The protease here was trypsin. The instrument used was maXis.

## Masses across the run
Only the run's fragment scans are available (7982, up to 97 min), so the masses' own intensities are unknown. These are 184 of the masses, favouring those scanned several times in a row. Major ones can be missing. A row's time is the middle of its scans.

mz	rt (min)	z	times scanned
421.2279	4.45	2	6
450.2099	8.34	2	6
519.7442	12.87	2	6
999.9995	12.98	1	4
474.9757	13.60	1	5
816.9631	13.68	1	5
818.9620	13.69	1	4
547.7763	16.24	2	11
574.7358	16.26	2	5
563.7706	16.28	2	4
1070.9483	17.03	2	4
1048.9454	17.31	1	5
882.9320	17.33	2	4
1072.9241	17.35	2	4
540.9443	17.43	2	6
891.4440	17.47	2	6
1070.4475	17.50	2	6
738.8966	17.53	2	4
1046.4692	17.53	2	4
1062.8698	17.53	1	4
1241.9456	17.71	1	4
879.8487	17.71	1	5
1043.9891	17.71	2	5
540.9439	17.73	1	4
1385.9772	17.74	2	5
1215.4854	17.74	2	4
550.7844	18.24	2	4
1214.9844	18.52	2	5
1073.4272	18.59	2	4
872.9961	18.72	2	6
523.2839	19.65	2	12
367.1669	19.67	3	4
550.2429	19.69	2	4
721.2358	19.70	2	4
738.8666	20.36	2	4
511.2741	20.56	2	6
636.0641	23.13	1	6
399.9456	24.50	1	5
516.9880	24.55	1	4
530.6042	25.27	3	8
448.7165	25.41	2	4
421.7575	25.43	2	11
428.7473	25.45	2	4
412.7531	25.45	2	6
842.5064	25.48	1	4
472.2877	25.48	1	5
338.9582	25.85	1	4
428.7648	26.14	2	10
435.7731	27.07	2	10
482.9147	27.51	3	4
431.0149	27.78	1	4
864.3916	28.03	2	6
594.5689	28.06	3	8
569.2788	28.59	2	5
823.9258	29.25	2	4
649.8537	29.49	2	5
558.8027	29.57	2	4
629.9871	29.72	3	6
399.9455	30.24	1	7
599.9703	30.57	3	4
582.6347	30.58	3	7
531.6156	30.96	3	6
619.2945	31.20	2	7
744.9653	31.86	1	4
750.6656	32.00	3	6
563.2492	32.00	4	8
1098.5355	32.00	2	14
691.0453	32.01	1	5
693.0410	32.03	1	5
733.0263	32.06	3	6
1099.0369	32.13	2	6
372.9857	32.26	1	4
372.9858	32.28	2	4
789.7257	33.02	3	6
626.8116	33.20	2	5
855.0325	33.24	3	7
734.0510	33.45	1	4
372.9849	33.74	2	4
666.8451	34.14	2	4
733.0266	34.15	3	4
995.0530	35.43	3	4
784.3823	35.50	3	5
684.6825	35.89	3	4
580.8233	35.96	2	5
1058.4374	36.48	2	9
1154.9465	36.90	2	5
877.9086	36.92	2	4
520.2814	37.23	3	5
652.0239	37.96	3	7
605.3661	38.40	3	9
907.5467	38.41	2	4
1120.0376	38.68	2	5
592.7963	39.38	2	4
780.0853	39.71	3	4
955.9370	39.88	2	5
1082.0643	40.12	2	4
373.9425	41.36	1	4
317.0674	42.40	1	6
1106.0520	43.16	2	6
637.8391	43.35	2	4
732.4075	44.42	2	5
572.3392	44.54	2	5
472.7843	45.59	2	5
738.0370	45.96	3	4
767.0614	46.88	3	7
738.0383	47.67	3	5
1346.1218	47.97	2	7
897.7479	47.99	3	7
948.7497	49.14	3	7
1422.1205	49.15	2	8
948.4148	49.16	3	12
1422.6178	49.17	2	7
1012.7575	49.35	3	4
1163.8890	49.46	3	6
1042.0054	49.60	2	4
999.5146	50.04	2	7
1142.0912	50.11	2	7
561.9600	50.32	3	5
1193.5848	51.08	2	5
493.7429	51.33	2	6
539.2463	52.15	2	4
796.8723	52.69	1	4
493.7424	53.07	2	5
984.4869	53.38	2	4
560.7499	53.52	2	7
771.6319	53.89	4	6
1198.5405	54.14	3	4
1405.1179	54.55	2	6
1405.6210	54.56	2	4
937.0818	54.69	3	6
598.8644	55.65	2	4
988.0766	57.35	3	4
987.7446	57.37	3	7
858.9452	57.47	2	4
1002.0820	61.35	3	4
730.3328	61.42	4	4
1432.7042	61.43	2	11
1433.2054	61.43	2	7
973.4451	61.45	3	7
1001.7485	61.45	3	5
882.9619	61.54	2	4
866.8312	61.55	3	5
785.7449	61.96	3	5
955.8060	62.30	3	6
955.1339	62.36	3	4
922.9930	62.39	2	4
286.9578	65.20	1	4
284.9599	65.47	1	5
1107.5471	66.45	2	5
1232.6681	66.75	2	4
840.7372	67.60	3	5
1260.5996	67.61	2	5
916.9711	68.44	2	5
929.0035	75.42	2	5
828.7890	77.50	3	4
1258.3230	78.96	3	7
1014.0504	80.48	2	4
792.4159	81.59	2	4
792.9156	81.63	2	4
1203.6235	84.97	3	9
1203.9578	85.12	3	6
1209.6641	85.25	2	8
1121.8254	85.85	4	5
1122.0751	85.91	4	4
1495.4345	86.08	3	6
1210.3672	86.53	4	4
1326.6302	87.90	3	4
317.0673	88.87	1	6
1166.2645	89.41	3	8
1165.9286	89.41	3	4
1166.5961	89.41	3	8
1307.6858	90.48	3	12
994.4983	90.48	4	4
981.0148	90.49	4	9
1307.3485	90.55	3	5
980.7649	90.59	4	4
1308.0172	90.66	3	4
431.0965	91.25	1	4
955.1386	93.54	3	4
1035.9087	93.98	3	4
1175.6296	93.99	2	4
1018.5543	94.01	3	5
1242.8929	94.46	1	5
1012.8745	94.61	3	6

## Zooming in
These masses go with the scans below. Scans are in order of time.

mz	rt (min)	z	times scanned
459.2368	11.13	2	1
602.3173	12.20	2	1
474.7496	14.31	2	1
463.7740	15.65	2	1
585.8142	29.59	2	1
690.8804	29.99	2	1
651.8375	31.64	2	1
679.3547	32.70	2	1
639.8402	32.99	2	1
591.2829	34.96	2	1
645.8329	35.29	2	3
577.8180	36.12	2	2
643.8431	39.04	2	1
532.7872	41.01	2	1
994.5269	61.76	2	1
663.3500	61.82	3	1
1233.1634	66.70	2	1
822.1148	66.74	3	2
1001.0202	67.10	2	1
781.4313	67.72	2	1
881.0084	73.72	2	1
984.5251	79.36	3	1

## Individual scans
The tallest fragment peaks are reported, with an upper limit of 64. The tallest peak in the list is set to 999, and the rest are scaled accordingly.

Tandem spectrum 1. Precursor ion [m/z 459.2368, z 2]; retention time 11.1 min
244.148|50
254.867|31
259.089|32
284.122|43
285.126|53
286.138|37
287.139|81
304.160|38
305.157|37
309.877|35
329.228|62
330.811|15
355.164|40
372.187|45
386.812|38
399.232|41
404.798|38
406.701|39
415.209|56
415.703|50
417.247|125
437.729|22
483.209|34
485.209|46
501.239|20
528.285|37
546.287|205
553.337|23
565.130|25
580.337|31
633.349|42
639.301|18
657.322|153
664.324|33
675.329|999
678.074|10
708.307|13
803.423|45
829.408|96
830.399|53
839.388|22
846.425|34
Peptide: AK[+43.0058]EELER
Estimated probability: 90%
Runners-up: none close
Fragment assignments: 304.160 -> y2 +ER, 417.247 -> y3 +L, 546.287 -> y4 +E, 675.329 -> y5 +E, 846.425 -> y6 +K[+43.0058], 372.187 -> b3 +AK[+43.0058]E, 399.232 -> y3-18, 657.322 -> y5-18, 829.408 -> y6-17, 415.209 -> y6-17^2, 355.164 -> b3-17

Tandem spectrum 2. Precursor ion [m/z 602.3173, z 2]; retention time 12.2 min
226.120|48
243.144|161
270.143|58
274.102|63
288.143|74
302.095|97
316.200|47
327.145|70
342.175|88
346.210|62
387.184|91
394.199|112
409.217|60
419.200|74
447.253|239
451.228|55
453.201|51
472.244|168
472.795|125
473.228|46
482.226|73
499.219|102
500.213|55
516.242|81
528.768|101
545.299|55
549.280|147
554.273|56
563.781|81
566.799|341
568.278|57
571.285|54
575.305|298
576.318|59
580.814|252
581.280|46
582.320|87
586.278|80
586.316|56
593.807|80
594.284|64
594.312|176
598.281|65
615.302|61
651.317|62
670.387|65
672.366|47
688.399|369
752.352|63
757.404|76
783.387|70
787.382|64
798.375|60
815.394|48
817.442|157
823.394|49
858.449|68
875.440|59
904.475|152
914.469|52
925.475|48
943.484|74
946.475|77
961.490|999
Peptide: AK[+43.0058]GSELQTQAK
Estimated probability: 90%
Runners-up: none close
Fragment assignments: 346.210 -> y3 +QAK, 447.253 -> y4 +T, 575.305 -> y5 +Q, 688.399 -> y6 +L, 817.442 -> y7 +E, 409.217 -> y7^2, 904.475 -> y8 +S, 961.490 -> y9 +G, 566.799 -> y10^2 +K[+43.0058], 243.144 -> b2 +AK[+43.0058], 516.242 -> b5 +GSE, 670.387 -> y6-18, 943.484 -> y9-18, 472.244 -> y9-18^2, 226.120 -> b2-17, 499.219 -> b5-17, 593.807 -> p-17^2, 274.102 -> int(GSE), 387.184 -> int(GSEL)

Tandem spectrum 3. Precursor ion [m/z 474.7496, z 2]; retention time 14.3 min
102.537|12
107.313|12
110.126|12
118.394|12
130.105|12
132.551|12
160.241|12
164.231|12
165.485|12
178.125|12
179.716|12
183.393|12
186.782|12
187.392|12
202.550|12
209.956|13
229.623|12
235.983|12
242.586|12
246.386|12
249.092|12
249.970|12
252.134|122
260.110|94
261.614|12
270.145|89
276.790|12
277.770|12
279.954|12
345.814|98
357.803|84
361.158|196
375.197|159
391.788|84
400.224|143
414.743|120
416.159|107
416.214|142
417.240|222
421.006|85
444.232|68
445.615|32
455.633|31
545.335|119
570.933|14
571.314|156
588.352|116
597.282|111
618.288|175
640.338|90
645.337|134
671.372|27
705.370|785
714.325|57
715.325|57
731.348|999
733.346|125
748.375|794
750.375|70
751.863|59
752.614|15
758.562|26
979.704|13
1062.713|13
Peptide: TVC[+57.0215]K[+43.0058]EIR
Estimated probability: 75%
Runners-up: none close
Fragment assignments: 417.240 -> y3 +EIR, 588.352 -> y4 +K[+43.0058], 748.375 -> y5 +C[+57.0215], 361.158 -> b3 +TVC[+57.0215], 400.224 -> y3-17, 571.314 -> y4-17, 731.348 -> y5-17

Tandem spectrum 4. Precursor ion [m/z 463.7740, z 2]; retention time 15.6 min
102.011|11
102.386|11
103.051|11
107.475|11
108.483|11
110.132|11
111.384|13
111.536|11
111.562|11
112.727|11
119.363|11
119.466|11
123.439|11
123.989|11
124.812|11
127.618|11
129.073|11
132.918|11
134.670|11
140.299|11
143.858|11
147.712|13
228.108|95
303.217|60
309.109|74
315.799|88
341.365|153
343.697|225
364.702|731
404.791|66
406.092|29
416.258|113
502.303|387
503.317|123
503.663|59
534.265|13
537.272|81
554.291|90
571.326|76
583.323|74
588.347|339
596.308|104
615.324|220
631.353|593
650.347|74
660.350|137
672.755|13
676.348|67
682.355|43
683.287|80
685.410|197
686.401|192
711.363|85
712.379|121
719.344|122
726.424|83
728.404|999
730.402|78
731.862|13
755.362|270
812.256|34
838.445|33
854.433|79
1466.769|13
Peptide: not identified

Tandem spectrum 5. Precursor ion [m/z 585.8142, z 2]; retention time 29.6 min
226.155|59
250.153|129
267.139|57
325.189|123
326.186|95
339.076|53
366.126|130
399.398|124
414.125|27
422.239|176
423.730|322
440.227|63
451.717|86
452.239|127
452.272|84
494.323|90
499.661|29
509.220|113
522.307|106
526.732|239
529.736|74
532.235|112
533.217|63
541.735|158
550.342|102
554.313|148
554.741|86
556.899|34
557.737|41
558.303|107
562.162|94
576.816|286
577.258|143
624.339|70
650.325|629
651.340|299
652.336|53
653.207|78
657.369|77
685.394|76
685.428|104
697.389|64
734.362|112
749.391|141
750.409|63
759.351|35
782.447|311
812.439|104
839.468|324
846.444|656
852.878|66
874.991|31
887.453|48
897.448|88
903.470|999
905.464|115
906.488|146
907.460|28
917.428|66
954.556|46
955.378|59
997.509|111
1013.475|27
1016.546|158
Peptide: GPIGPVGSAM[+15.9949]LR
Estimated probability: 90%
Runners-up: none close
Fragment assignments: 650.325 -> y6, 749.391 -> y7 +V, 846.444 -> y8 +P, 423.730 -> y8^2, 903.470 -> y9 +G, 452.239 -> y9^2, 1016.546 -> y10 +I, 325.189 -> b4, 422.239 -> b5 +P, 685.394 -> y7-64, 782.447 -> y8-64, 839.468 -> y9-64, 250.153 -> b3-18, 576.816 -> p-18^2

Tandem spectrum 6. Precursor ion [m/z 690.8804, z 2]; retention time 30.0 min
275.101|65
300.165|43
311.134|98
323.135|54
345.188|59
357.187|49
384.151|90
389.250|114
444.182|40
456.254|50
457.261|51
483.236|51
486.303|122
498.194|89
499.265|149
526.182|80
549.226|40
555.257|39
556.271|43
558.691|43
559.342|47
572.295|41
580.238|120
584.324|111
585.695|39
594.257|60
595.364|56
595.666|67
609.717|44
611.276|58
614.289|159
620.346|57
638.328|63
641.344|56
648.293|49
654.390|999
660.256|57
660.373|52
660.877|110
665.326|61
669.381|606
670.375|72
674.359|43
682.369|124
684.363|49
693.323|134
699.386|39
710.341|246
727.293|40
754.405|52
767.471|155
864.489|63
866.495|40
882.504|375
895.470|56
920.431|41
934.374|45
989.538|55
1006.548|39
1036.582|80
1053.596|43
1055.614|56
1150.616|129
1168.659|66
Peptide: VNNK[+43.0058]DLPAPITR
Estimated probability: 90%
Runners-up: none close
Fragment assignments: 389.250 -> y3 +ITR, 486.303 -> y4 +P, 654.390 -> y6 +PA, 767.471 -> y7 +L, 882.504 -> y8 +D, 1053.596 -> y9 +K[+43.0058], 584.324 -> y10^2 +N, 641.344 -> y11^2 +N, 499.265 -> b4, 614.289 -> b5 +D, 895.470 -> b8 +LPA, 864.489 -> y8-18, 1036.582 -> y9-17, 1150.616 -> y10-17, 311.134 -> b3-17, 710.341 -> b6-17, 300.165 -> a3, 682.369 -> p-17^2

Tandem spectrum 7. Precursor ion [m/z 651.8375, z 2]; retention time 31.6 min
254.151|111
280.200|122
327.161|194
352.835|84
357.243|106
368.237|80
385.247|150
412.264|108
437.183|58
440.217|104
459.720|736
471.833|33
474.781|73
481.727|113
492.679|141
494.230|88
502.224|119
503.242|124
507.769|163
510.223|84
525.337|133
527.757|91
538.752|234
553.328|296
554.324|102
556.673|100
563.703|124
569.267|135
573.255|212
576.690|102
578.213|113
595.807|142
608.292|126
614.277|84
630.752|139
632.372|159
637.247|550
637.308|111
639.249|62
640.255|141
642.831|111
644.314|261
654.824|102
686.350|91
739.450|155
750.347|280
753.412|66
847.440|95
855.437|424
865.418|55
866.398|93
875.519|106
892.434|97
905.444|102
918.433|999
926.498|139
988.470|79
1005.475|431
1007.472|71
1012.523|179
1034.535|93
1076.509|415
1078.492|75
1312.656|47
Peptide: LLASPALAEM[+15.9949]DR
Estimated probability: 90%
Runners-up: none close
Fragment assignments: 437.183 -> y3 +M[+15.9949]DR, 750.347 -> y6 +LAE, 918.433 -> y8 +PA, 459.720 -> y8^2, 1005.475 -> y9 +S, 503.242 -> y9^2, 1076.509 -> y10 +A, 538.752 -> y10^2, 385.247 -> b4, 553.328 -> b6 +PA, 502.224 -> y4-64, 686.350 -> y6-64, 494.230 -> y9-18^2, 280.200 -> b3-18, 525.337 -> a6, 642.831 -> p-18^2

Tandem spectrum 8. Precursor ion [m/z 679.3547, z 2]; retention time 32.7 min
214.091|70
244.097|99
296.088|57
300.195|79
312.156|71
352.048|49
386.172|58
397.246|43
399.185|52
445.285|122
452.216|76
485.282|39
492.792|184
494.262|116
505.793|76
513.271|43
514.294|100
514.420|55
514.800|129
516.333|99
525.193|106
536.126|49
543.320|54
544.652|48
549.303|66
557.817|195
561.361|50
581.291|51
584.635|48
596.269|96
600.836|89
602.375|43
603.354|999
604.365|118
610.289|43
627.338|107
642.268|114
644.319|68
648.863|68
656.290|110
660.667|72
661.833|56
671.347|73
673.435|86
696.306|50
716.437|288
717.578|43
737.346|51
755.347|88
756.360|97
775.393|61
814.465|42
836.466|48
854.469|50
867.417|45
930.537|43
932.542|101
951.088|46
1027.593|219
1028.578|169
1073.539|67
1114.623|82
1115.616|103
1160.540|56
Peptide: DQSPDVLSAK[+43.0058]VR
Estimated probability: 85%
Runners-up: none close
Fragment assignments: 445.285 -> y3 +K[+43.0058]VR, 516.333 -> y4 +A, 603.354 -> y5 +S, 716.437 -> y6 +L, 930.537 -> y8 +DV, 1027.593 -> y9 +P, 514.294 -> y9^2, 1114.623 -> y10 +S, 557.817 -> y10^2, 244.097 -> b2 +DQ, 642.268 -> b6, 755.347 -> b7 +L, 505.793 -> y9-17^2, 549.303 -> y10-17^2, 525.193 -> b5-18, 737.346 -> b7-18, 312.156 -> int(PDV), 399.185 -> int(SPDV)

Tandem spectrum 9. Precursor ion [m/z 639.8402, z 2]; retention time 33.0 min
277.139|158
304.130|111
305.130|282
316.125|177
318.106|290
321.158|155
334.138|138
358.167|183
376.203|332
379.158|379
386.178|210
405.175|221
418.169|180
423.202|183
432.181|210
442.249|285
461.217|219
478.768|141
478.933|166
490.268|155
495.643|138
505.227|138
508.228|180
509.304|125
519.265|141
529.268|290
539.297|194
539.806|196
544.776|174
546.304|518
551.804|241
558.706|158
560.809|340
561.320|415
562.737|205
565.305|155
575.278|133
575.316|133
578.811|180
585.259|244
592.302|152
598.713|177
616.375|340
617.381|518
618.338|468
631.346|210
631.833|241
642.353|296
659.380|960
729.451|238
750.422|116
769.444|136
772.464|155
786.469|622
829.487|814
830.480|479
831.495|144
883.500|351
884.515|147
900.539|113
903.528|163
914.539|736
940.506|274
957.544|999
Peptide: GTYGAGLLK[+43.0058]EAR
Estimated probability: 90%
Runners-up: none close
Fragment assignments: 546.304 -> y4, 659.380 -> y5 +L, 772.464 -> y6 +L, 829.487 -> y7 +G, 957.544 -> y9 +GA, 560.809 -> y10^2 +Y, 379.158 -> b4, 358.167 -> y3-17, 529.268 -> y4-17, 642.353 -> y5-17, 883.500 -> y8-17, 442.249 -> y8-17^2, 940.506 -> y9-17, 551.804 -> y10-18^2, 304.130 -> b3-18, 432.181 -> b5-18

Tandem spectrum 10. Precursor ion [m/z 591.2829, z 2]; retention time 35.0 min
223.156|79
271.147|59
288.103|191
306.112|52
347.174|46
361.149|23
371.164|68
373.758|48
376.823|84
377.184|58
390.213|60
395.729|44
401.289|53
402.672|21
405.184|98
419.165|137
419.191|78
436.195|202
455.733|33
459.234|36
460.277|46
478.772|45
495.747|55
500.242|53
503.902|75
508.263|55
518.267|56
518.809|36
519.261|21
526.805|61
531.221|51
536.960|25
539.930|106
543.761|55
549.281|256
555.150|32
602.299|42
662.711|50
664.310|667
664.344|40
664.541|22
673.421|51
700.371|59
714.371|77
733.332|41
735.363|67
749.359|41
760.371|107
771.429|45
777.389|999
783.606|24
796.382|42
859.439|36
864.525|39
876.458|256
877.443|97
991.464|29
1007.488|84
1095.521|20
Peptide: SSMVLDIC[+57.0215]TR
Estimated probability: 99%
Runners-up: none close
Fragment assignments: 436.195 -> y3 +C[+57.0215]TR, 549.281 -> y4 +I, 664.310 -> y5 +D, 777.389 -> y6 +L, 876.458 -> y7 +V, 1007.488 -> y8 +M, 306.112 -> b3 +SSM, 405.184 -> b4 +V, 518.267 -> b5 +L, 419.165 -> y3-17, 760.371 -> y6-17, 859.439 -> y7-17, 495.747 -> y8-17^2, 288.103 -> b3-18, 377.184 -> a4

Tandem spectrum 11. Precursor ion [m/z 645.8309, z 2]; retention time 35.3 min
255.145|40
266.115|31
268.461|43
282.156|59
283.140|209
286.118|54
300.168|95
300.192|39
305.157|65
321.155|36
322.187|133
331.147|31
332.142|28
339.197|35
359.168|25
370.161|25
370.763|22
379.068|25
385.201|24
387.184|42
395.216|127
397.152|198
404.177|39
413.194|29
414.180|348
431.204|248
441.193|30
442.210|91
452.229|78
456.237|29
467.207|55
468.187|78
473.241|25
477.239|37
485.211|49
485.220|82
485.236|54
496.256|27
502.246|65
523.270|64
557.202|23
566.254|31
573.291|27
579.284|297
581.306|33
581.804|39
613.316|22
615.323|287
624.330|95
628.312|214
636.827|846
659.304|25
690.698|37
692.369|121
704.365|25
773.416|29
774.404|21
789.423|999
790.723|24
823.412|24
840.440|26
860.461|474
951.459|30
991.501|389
Peptide: QK[+43.0058]MAPLGAEFR
Estimated probability: 90%
Runners-up: none close
Fragment assignments: 322.187 -> y2 +FR, 579.284 -> y5 +GAE, 692.369 -> y6 +L, 789.423 -> y7 +P, 395.216 -> y7^2, 860.461 -> y8 +A, 991.501 -> y9 +M, 496.256 -> y9^2, 581.804 -> y10^2 +K[+43.0058], 300.168 -> b2 +QK[+43.0058], 431.204 -> b3 +M, 502.246 -> b4 +A, 385.201 -> b7^2 +PLG, 840.440 -> b8 +A, 485.236 -> b9^2 +E, 305.157 -> y2-17, 573.291 -> y10-17^2, 282.156 -> b2-18, 283.140 -> b2-17, 413.194 -> b3-18, 414.180 -> b3-17, 485.220 -> b4-17, 823.412 -> b8-17, 951.459 -> b9-18, 636.827 -> p-18^2

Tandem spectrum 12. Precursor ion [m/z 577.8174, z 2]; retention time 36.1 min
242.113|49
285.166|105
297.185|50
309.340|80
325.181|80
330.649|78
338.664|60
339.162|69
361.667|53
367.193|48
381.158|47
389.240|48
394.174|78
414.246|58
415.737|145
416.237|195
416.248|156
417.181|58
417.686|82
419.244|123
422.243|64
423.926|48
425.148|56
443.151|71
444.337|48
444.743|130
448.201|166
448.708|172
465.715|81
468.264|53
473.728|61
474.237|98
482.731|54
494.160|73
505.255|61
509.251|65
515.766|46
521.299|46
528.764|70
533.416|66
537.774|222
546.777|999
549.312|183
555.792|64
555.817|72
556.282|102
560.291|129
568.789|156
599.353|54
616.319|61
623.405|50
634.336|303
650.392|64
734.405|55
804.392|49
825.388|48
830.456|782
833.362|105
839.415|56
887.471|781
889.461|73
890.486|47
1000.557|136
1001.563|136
Against scan 5, this peptide measures about 15.99 Da lighter. The peaks in common include scan 5's b4 and b5. Moved by the same mass, divided by the ion's charge: scan 5's y6 to 634.336, y8 to 830.456, y8^2 to 415.737, y9 to 887.471, y10 to 1000.557.
Peptide: GPIGPVGSAMLR
Estimated probability: 99%
Runners-up: none close
Fragment assignments: 419.244 -> y3 +MLR, 634.336 -> y6 +GSA, 830.456 -> y8 +PV, 415.737 -> y8^2, 887.471 -> y9 +G, 1000.557 -> y10 +I, 549.312 -> y11^2 +P, 325.181 -> b4, 422.243 -> b5 +P, 521.299 -> b6 +V, 560.291 -> y5-17, 616.319 -> y6-18, 1001.563 -> y10+i

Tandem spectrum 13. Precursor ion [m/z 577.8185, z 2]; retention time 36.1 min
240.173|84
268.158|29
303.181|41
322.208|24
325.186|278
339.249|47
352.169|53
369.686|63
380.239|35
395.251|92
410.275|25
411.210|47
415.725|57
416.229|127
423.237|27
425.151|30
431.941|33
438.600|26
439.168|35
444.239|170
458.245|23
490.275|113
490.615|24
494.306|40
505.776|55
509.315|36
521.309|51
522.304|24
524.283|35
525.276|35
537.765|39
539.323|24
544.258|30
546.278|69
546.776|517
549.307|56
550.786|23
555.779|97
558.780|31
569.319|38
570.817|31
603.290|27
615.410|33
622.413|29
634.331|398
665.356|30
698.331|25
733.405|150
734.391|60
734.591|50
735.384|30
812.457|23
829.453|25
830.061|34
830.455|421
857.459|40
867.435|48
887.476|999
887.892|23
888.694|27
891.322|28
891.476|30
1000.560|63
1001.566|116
Same precursor as scan 12 and at about the same time. The peaks in common include scan 12's b4, b6, y6, y8, y9, y10 and y11^2.
Peptide: GPIGPVGSAMLR
Estimated probability: 99%
Runners-up: none close
Fragment assignments: 490.275 -> y4, 634.331 -> y6 +GS, 733.405 -> y7 +V, 830.455 -> y8 +P, 415.725 -> y8^2, 887.476 -> y9 +G, 444.239 -> y9^2, 1000.560 -> y10 +I, 549.307 -> y11^2 +P, 325.186 -> b4, 521.309 -> b6 +PV, 665.356 -> b8 +GS, 867.435 -> b10 +AM, 812.457 -> y8-18, 240.173 -> a3, 569.319 -> p-17^2

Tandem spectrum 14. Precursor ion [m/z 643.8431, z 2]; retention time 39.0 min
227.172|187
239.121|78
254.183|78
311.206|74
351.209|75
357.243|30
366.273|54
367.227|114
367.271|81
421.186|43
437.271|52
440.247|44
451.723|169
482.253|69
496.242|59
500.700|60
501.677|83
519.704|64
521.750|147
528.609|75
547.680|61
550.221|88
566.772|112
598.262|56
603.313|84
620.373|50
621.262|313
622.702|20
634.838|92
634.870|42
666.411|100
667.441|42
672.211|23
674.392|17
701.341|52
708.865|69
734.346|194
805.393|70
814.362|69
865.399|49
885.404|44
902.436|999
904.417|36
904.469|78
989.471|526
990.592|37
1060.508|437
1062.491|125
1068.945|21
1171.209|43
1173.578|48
Compared with scan 7, the neutral mass is about 15.99 Da lighter. Moved by the same mass, divided by the ion's charge: that scan's y3 to 421.186, y6 to 734.346, y8 to 902.436, y8^2 to 451.723, y9 to 989.471.
Peptide: LLASPALAEMDR
Estimated probability: 99%
Runners-up: none close
Fragment assignments: 421.186 -> y3 +MDR, 550.221 -> y4 +E, 621.262 -> y5 +A, 734.346 -> y6 +L, 805.393 -> y7 +A, 902.436 -> y8 +P, 451.723 -> y8^2, 989.471 -> y9 +S, 1060.508 -> y10 +A, 1173.578 -> y11 +L, 227.172 -> b2 +LL, 666.411 -> b7, 885.404 -> y8-17, 521.750 -> y10-18^2, 367.227 -> b4-18, 634.838 -> p-18^2

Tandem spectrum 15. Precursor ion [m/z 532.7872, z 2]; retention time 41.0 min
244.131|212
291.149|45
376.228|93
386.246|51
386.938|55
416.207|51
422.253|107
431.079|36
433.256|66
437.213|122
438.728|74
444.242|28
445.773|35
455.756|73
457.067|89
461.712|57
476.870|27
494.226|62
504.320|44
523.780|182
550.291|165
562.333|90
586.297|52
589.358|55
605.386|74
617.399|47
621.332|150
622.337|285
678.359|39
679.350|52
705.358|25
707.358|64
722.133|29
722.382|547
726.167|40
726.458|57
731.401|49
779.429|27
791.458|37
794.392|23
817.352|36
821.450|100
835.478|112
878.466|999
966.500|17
Peptide: SVGVTALFDR
Estimated probability: 99%
Runners-up: none close
Fragment assignments: 437.213 -> y3 +FDR, 550.291 -> y4 +L, 621.332 -> y5 +A, 722.382 -> y6 +T, 821.450 -> y7 +V, 878.466 -> y8 +G, 244.131 -> b3 +SVG, 444.242 -> b5 +VT, 705.358 -> y6-17, 523.780 -> p-18^2

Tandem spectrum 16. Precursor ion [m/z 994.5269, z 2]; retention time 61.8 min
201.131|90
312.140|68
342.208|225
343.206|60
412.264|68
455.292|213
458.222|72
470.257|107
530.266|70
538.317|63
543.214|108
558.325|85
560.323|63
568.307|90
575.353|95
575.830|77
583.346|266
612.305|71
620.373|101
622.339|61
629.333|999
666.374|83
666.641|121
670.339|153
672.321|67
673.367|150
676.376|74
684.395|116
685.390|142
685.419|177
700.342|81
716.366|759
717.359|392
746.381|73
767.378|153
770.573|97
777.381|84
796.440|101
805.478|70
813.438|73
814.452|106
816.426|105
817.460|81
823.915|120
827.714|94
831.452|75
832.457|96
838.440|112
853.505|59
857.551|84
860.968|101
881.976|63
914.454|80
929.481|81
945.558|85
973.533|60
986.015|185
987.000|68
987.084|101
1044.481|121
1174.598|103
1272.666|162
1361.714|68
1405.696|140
Peptide: EVLLQTFLDNVSPGEK[+43.0058]R
Estimated probability: 55%
Runners-up: none close
Fragment assignments: 629.333 -> y5, 716.366 -> y6 +S, 929.481 -> y8 +NV, 1405.696 -> y12, 767.378 -> y13^2 +Q, 823.915 -> y14^2 +L, 342.208 -> b3 +EVL, 455.292 -> b4 +L, 583.346 -> b5 +Q, 684.395 -> b6 +T, 831.452 -> b7 +F, 1272.666 -> b11, 612.305 -> y5-17, 666.374 -> b6-18, 813.438 -> b7-18, 986.015 -> p-17^2

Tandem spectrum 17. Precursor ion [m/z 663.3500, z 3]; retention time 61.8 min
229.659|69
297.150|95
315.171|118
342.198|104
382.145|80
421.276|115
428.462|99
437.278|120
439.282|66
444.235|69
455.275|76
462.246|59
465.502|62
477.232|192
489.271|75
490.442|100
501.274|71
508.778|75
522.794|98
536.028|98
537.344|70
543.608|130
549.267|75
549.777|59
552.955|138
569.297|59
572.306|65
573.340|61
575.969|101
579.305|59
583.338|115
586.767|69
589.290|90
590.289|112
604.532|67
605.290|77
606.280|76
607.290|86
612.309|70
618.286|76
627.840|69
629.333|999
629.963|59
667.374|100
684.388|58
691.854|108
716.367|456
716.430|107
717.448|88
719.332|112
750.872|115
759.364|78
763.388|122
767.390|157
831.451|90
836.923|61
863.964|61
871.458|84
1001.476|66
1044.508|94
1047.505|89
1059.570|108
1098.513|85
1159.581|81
Peptide: EVLLQTFLDNVSPGEK[+43.0058]R
Estimated probability: 90%
Runners-up: none close
Fragment assignments: 629.333 -> y5, 315.171 -> y5^2, 716.367 -> y6 +S, 1044.508 -> y9 +DNV, 579.305 -> y10^2 +L, 767.390 -> y13^2 +QTF, 342.198 -> b3 +EVL, 583.338 -> b5 +LQ, 684.388 -> b6 +T, 831.451 -> b7 +F, 1059.570 -> b9 +LD, 612.309 -> y5-17, 871.458 -> y15-18^2, 437.278 -> b4-18, 667.374 -> b6-17, 477.232 -> int(TFLD)

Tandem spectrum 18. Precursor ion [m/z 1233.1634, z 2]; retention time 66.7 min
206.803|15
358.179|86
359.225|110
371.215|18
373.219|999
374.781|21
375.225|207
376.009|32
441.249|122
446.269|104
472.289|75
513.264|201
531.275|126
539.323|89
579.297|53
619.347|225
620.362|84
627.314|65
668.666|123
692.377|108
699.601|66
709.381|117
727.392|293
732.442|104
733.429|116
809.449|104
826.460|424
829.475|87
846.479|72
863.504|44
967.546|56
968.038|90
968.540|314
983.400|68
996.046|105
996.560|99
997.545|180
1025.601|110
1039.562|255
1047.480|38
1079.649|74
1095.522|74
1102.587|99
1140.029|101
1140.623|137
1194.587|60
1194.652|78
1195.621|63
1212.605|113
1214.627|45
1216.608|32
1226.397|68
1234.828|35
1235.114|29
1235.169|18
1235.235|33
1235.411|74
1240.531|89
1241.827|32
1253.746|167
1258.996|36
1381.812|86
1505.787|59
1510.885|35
Peptide: SVSISGPVVEEQPPVLN[+0.9840]IFVPTR
Estimated probability: 30%
Runners-up: SVSISGPVVEEQPPVLNIFVPTR at M+1, probability 20%
Fragment assignments, assuming the first: 373.219 -> y3 +PTR, 472.289 -> y4 +V, 619.347 -> y5 +F, 732.442 -> y6 +I, 1253.746 -> y11, 968.038 -> y17^2, 996.560 -> y18^2 +G, 531.275 -> b6, 727.392 -> b8 +PV, 826.460 -> b9 +V, 1212.605 -> b12 +EEQ, 1505.787 -> b15 +PPV, 513.264 -> b6-18, 709.381 -> b8-18, 1194.587 -> b12-18

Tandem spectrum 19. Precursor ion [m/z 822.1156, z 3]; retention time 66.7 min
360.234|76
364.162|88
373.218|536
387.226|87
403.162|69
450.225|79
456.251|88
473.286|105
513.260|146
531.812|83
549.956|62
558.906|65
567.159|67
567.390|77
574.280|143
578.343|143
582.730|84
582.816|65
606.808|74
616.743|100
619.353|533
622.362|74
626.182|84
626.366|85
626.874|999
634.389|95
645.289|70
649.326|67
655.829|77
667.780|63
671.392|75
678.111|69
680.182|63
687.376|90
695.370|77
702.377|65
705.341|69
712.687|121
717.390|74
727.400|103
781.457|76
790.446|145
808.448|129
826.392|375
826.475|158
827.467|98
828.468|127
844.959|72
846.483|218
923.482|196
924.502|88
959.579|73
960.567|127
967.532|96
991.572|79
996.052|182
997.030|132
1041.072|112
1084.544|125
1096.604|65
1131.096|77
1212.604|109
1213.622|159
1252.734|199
Peptide: SVSISGPVVEEQPPVLNIFVPTR
Estimated probability: 99%
Runners-up: none close
Fragment assignments: 373.218 -> y3 +PTR, 619.353 -> y5 +FV, 846.483 -> y7 +NI, 959.579 -> y8 +L, 578.343 -> y10^2 +PV, 1252.734 -> y11 +P, 626.874 -> y11^2, 967.532 -> y17^2, 996.052 -> y18^2 +G, 387.226 -> b4, 727.400 -> b8, 826.475 -> b9 +V, 1084.544 -> b11 +EE, 1212.604 -> b12 +Q, 828.468 -> y7-18, 1131.096 -> y21-17^2, 456.251 -> b5-18, 513.260 -> b6-18, 808.448 -> b9-18, 634.389 -> int(PPVLNI)

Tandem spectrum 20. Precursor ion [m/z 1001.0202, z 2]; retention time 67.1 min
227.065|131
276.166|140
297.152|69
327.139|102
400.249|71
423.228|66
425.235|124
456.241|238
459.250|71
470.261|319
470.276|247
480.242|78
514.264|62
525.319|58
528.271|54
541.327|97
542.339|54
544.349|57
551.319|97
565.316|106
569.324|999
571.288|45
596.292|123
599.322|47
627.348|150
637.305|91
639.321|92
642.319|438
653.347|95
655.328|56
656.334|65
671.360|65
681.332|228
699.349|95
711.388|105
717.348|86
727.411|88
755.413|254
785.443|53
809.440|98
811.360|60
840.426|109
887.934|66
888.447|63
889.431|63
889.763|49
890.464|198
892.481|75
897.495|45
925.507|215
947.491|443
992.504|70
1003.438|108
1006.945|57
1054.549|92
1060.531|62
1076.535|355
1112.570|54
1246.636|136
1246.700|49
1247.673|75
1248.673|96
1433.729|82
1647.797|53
Peptide: IGDAVIYTNEYGVQFRR
Estimated probability: 40%
Runners-up: none close
Fragment assignments: 925.507 -> y7, 1054.549 -> y8 +E, 947.491 -> b9, 1076.535 -> b10 +E, 551.319 -> b6-18, 992.504 -> p-17^2

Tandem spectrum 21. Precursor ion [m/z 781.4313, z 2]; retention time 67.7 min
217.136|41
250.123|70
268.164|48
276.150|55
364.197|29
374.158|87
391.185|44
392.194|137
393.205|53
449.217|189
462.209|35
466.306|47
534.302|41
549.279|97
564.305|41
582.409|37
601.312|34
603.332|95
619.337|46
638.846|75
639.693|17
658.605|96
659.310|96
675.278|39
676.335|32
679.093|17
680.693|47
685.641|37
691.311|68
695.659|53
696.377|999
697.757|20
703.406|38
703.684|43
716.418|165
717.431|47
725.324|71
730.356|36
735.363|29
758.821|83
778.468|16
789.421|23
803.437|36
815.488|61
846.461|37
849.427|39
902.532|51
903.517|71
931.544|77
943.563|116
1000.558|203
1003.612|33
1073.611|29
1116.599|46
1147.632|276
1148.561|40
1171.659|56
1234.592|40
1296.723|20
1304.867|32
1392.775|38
Peptide: GLPFFGQVLLVDEK
Estimated probability: 99%
Runners-up: none close
Fragment assignments: 276.150 -> y2 +EK, 391.185 -> y3 +D, 603.332 -> y5 +LV, 716.418 -> y6 +L, 815.488 -> y7 +V, 943.563 -> y8 +Q, 1000.558 -> y9 +G, 1147.632 -> y10 +F, 696.377 -> y12^2 +PF, 268.164 -> b3 +GLP, 846.461 -> b8, 374.158 -> y3-17, 638.846 -> y11-18^2, 601.312 -> b6-18, 730.356 -> b7-17, 392.194 -> int(PFF), 449.217 -> int(PFFG)

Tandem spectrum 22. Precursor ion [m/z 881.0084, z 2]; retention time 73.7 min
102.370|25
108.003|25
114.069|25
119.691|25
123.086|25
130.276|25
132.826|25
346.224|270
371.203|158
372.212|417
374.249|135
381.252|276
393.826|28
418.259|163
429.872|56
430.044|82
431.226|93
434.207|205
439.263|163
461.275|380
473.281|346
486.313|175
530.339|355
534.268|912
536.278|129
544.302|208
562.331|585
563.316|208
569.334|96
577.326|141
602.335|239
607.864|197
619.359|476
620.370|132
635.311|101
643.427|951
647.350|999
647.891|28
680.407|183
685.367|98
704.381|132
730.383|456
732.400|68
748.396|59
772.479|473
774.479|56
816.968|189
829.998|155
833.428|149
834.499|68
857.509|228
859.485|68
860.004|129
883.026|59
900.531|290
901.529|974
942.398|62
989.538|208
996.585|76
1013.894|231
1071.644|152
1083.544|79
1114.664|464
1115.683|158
Peptide: LWAYLTIQELLAK[+43.0058]R
Estimated probability: 90%
Runners-up: none close
Fragment assignments: 346.224 -> y2 +K[+43.0058]R, 530.339 -> y4 +LA, 643.427 -> y5 +L, 772.479 -> y6 +E, 900.531 -> y7 +Q, 1114.664 -> y9 +TI, 371.203 -> b3 +LWA, 534.268 -> b4 +Y, 647.350 -> b5 +L, 748.396 -> b6 +T, 989.538 -> b8 +IQ, 996.585 -> y8-17, 730.383 -> b6-18, 619.359 -> a5

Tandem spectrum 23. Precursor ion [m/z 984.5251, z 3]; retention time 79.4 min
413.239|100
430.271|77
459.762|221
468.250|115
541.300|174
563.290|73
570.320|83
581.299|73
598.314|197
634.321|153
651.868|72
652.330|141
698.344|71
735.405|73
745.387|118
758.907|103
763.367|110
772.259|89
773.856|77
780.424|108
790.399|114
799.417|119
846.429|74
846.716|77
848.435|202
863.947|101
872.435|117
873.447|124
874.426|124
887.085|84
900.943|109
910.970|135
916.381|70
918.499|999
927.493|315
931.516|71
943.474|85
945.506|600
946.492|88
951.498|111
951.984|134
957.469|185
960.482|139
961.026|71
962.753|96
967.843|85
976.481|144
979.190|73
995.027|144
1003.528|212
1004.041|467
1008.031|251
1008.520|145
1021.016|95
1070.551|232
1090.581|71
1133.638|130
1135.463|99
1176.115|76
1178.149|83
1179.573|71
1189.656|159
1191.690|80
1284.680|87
Peptide: ALVEQGFTVPEIQTTFGTLPAFEVSLR at M+1
Estimated probability: 90%
Runners-up: none close
Fragment assignments: 918.499 -> y8, 459.762 -> y8^2, 1189.656 -> y11 +GTL, 1003.528 -> y18^2, 413.239 -> b4, 541.300 -> b5 +Q, 598.314 -> b6 +G, 745.387 -> b7 +F, 846.429 -> b8 +T, 945.506 -> b9 +V, 1284.680 -> b12 +PEI, 946.492 -> y17-17^2, 995.027 -> y18-17^2, 581.299 -> b6-17, 927.493 -> b9-18, 570.320 -> a6

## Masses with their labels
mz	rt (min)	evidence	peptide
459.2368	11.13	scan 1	AK[+43.0058]EELER
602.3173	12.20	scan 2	AK[+43.0058]GSELQTQAK
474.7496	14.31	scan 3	TVC[+57.0215]K[+43.0058]EIR (uncertain)
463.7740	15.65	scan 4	no label
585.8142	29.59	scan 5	GPIGPVGSAM[+15.9949]LR
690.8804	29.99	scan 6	VNNK[+43.0058]DLPAPITR
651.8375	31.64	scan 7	LLASPALAEM[+15.9949]DR
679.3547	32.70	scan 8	DQSPDVLSAK[+43.0058]VR
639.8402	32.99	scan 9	GTYGAGLLK[+43.0058]EAR
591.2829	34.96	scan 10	SSMVLDIC[+57.0215]TR
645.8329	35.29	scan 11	QK[+43.0058]MAPLGAEFR
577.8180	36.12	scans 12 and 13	GPIGPVGSAMLR
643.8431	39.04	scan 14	LLASPALAEMDR
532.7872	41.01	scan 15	SVGVTALFDR
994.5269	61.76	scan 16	EVLLQTFLDNVSPGEK[+43.0058]R (uncertain)
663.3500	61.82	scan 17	EVLLQTFLDNVSPGEK[+43.0058]R
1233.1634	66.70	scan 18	SVSISGPVVEEQPPVLN[+0.9840]IFVPTR (only a guess)
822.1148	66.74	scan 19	SVSISGPVVEEQPPVLNIFVPTR
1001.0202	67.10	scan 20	IGDAVIYTNEYGVQFRR (only a guess)
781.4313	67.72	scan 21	GLPFFGQVLLVDEK
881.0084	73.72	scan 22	LWAYLTIQELLAK[+43.0058]R
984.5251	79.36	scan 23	ALVEQGFTVPEIQTTFGTLPAFEVSLR at M+1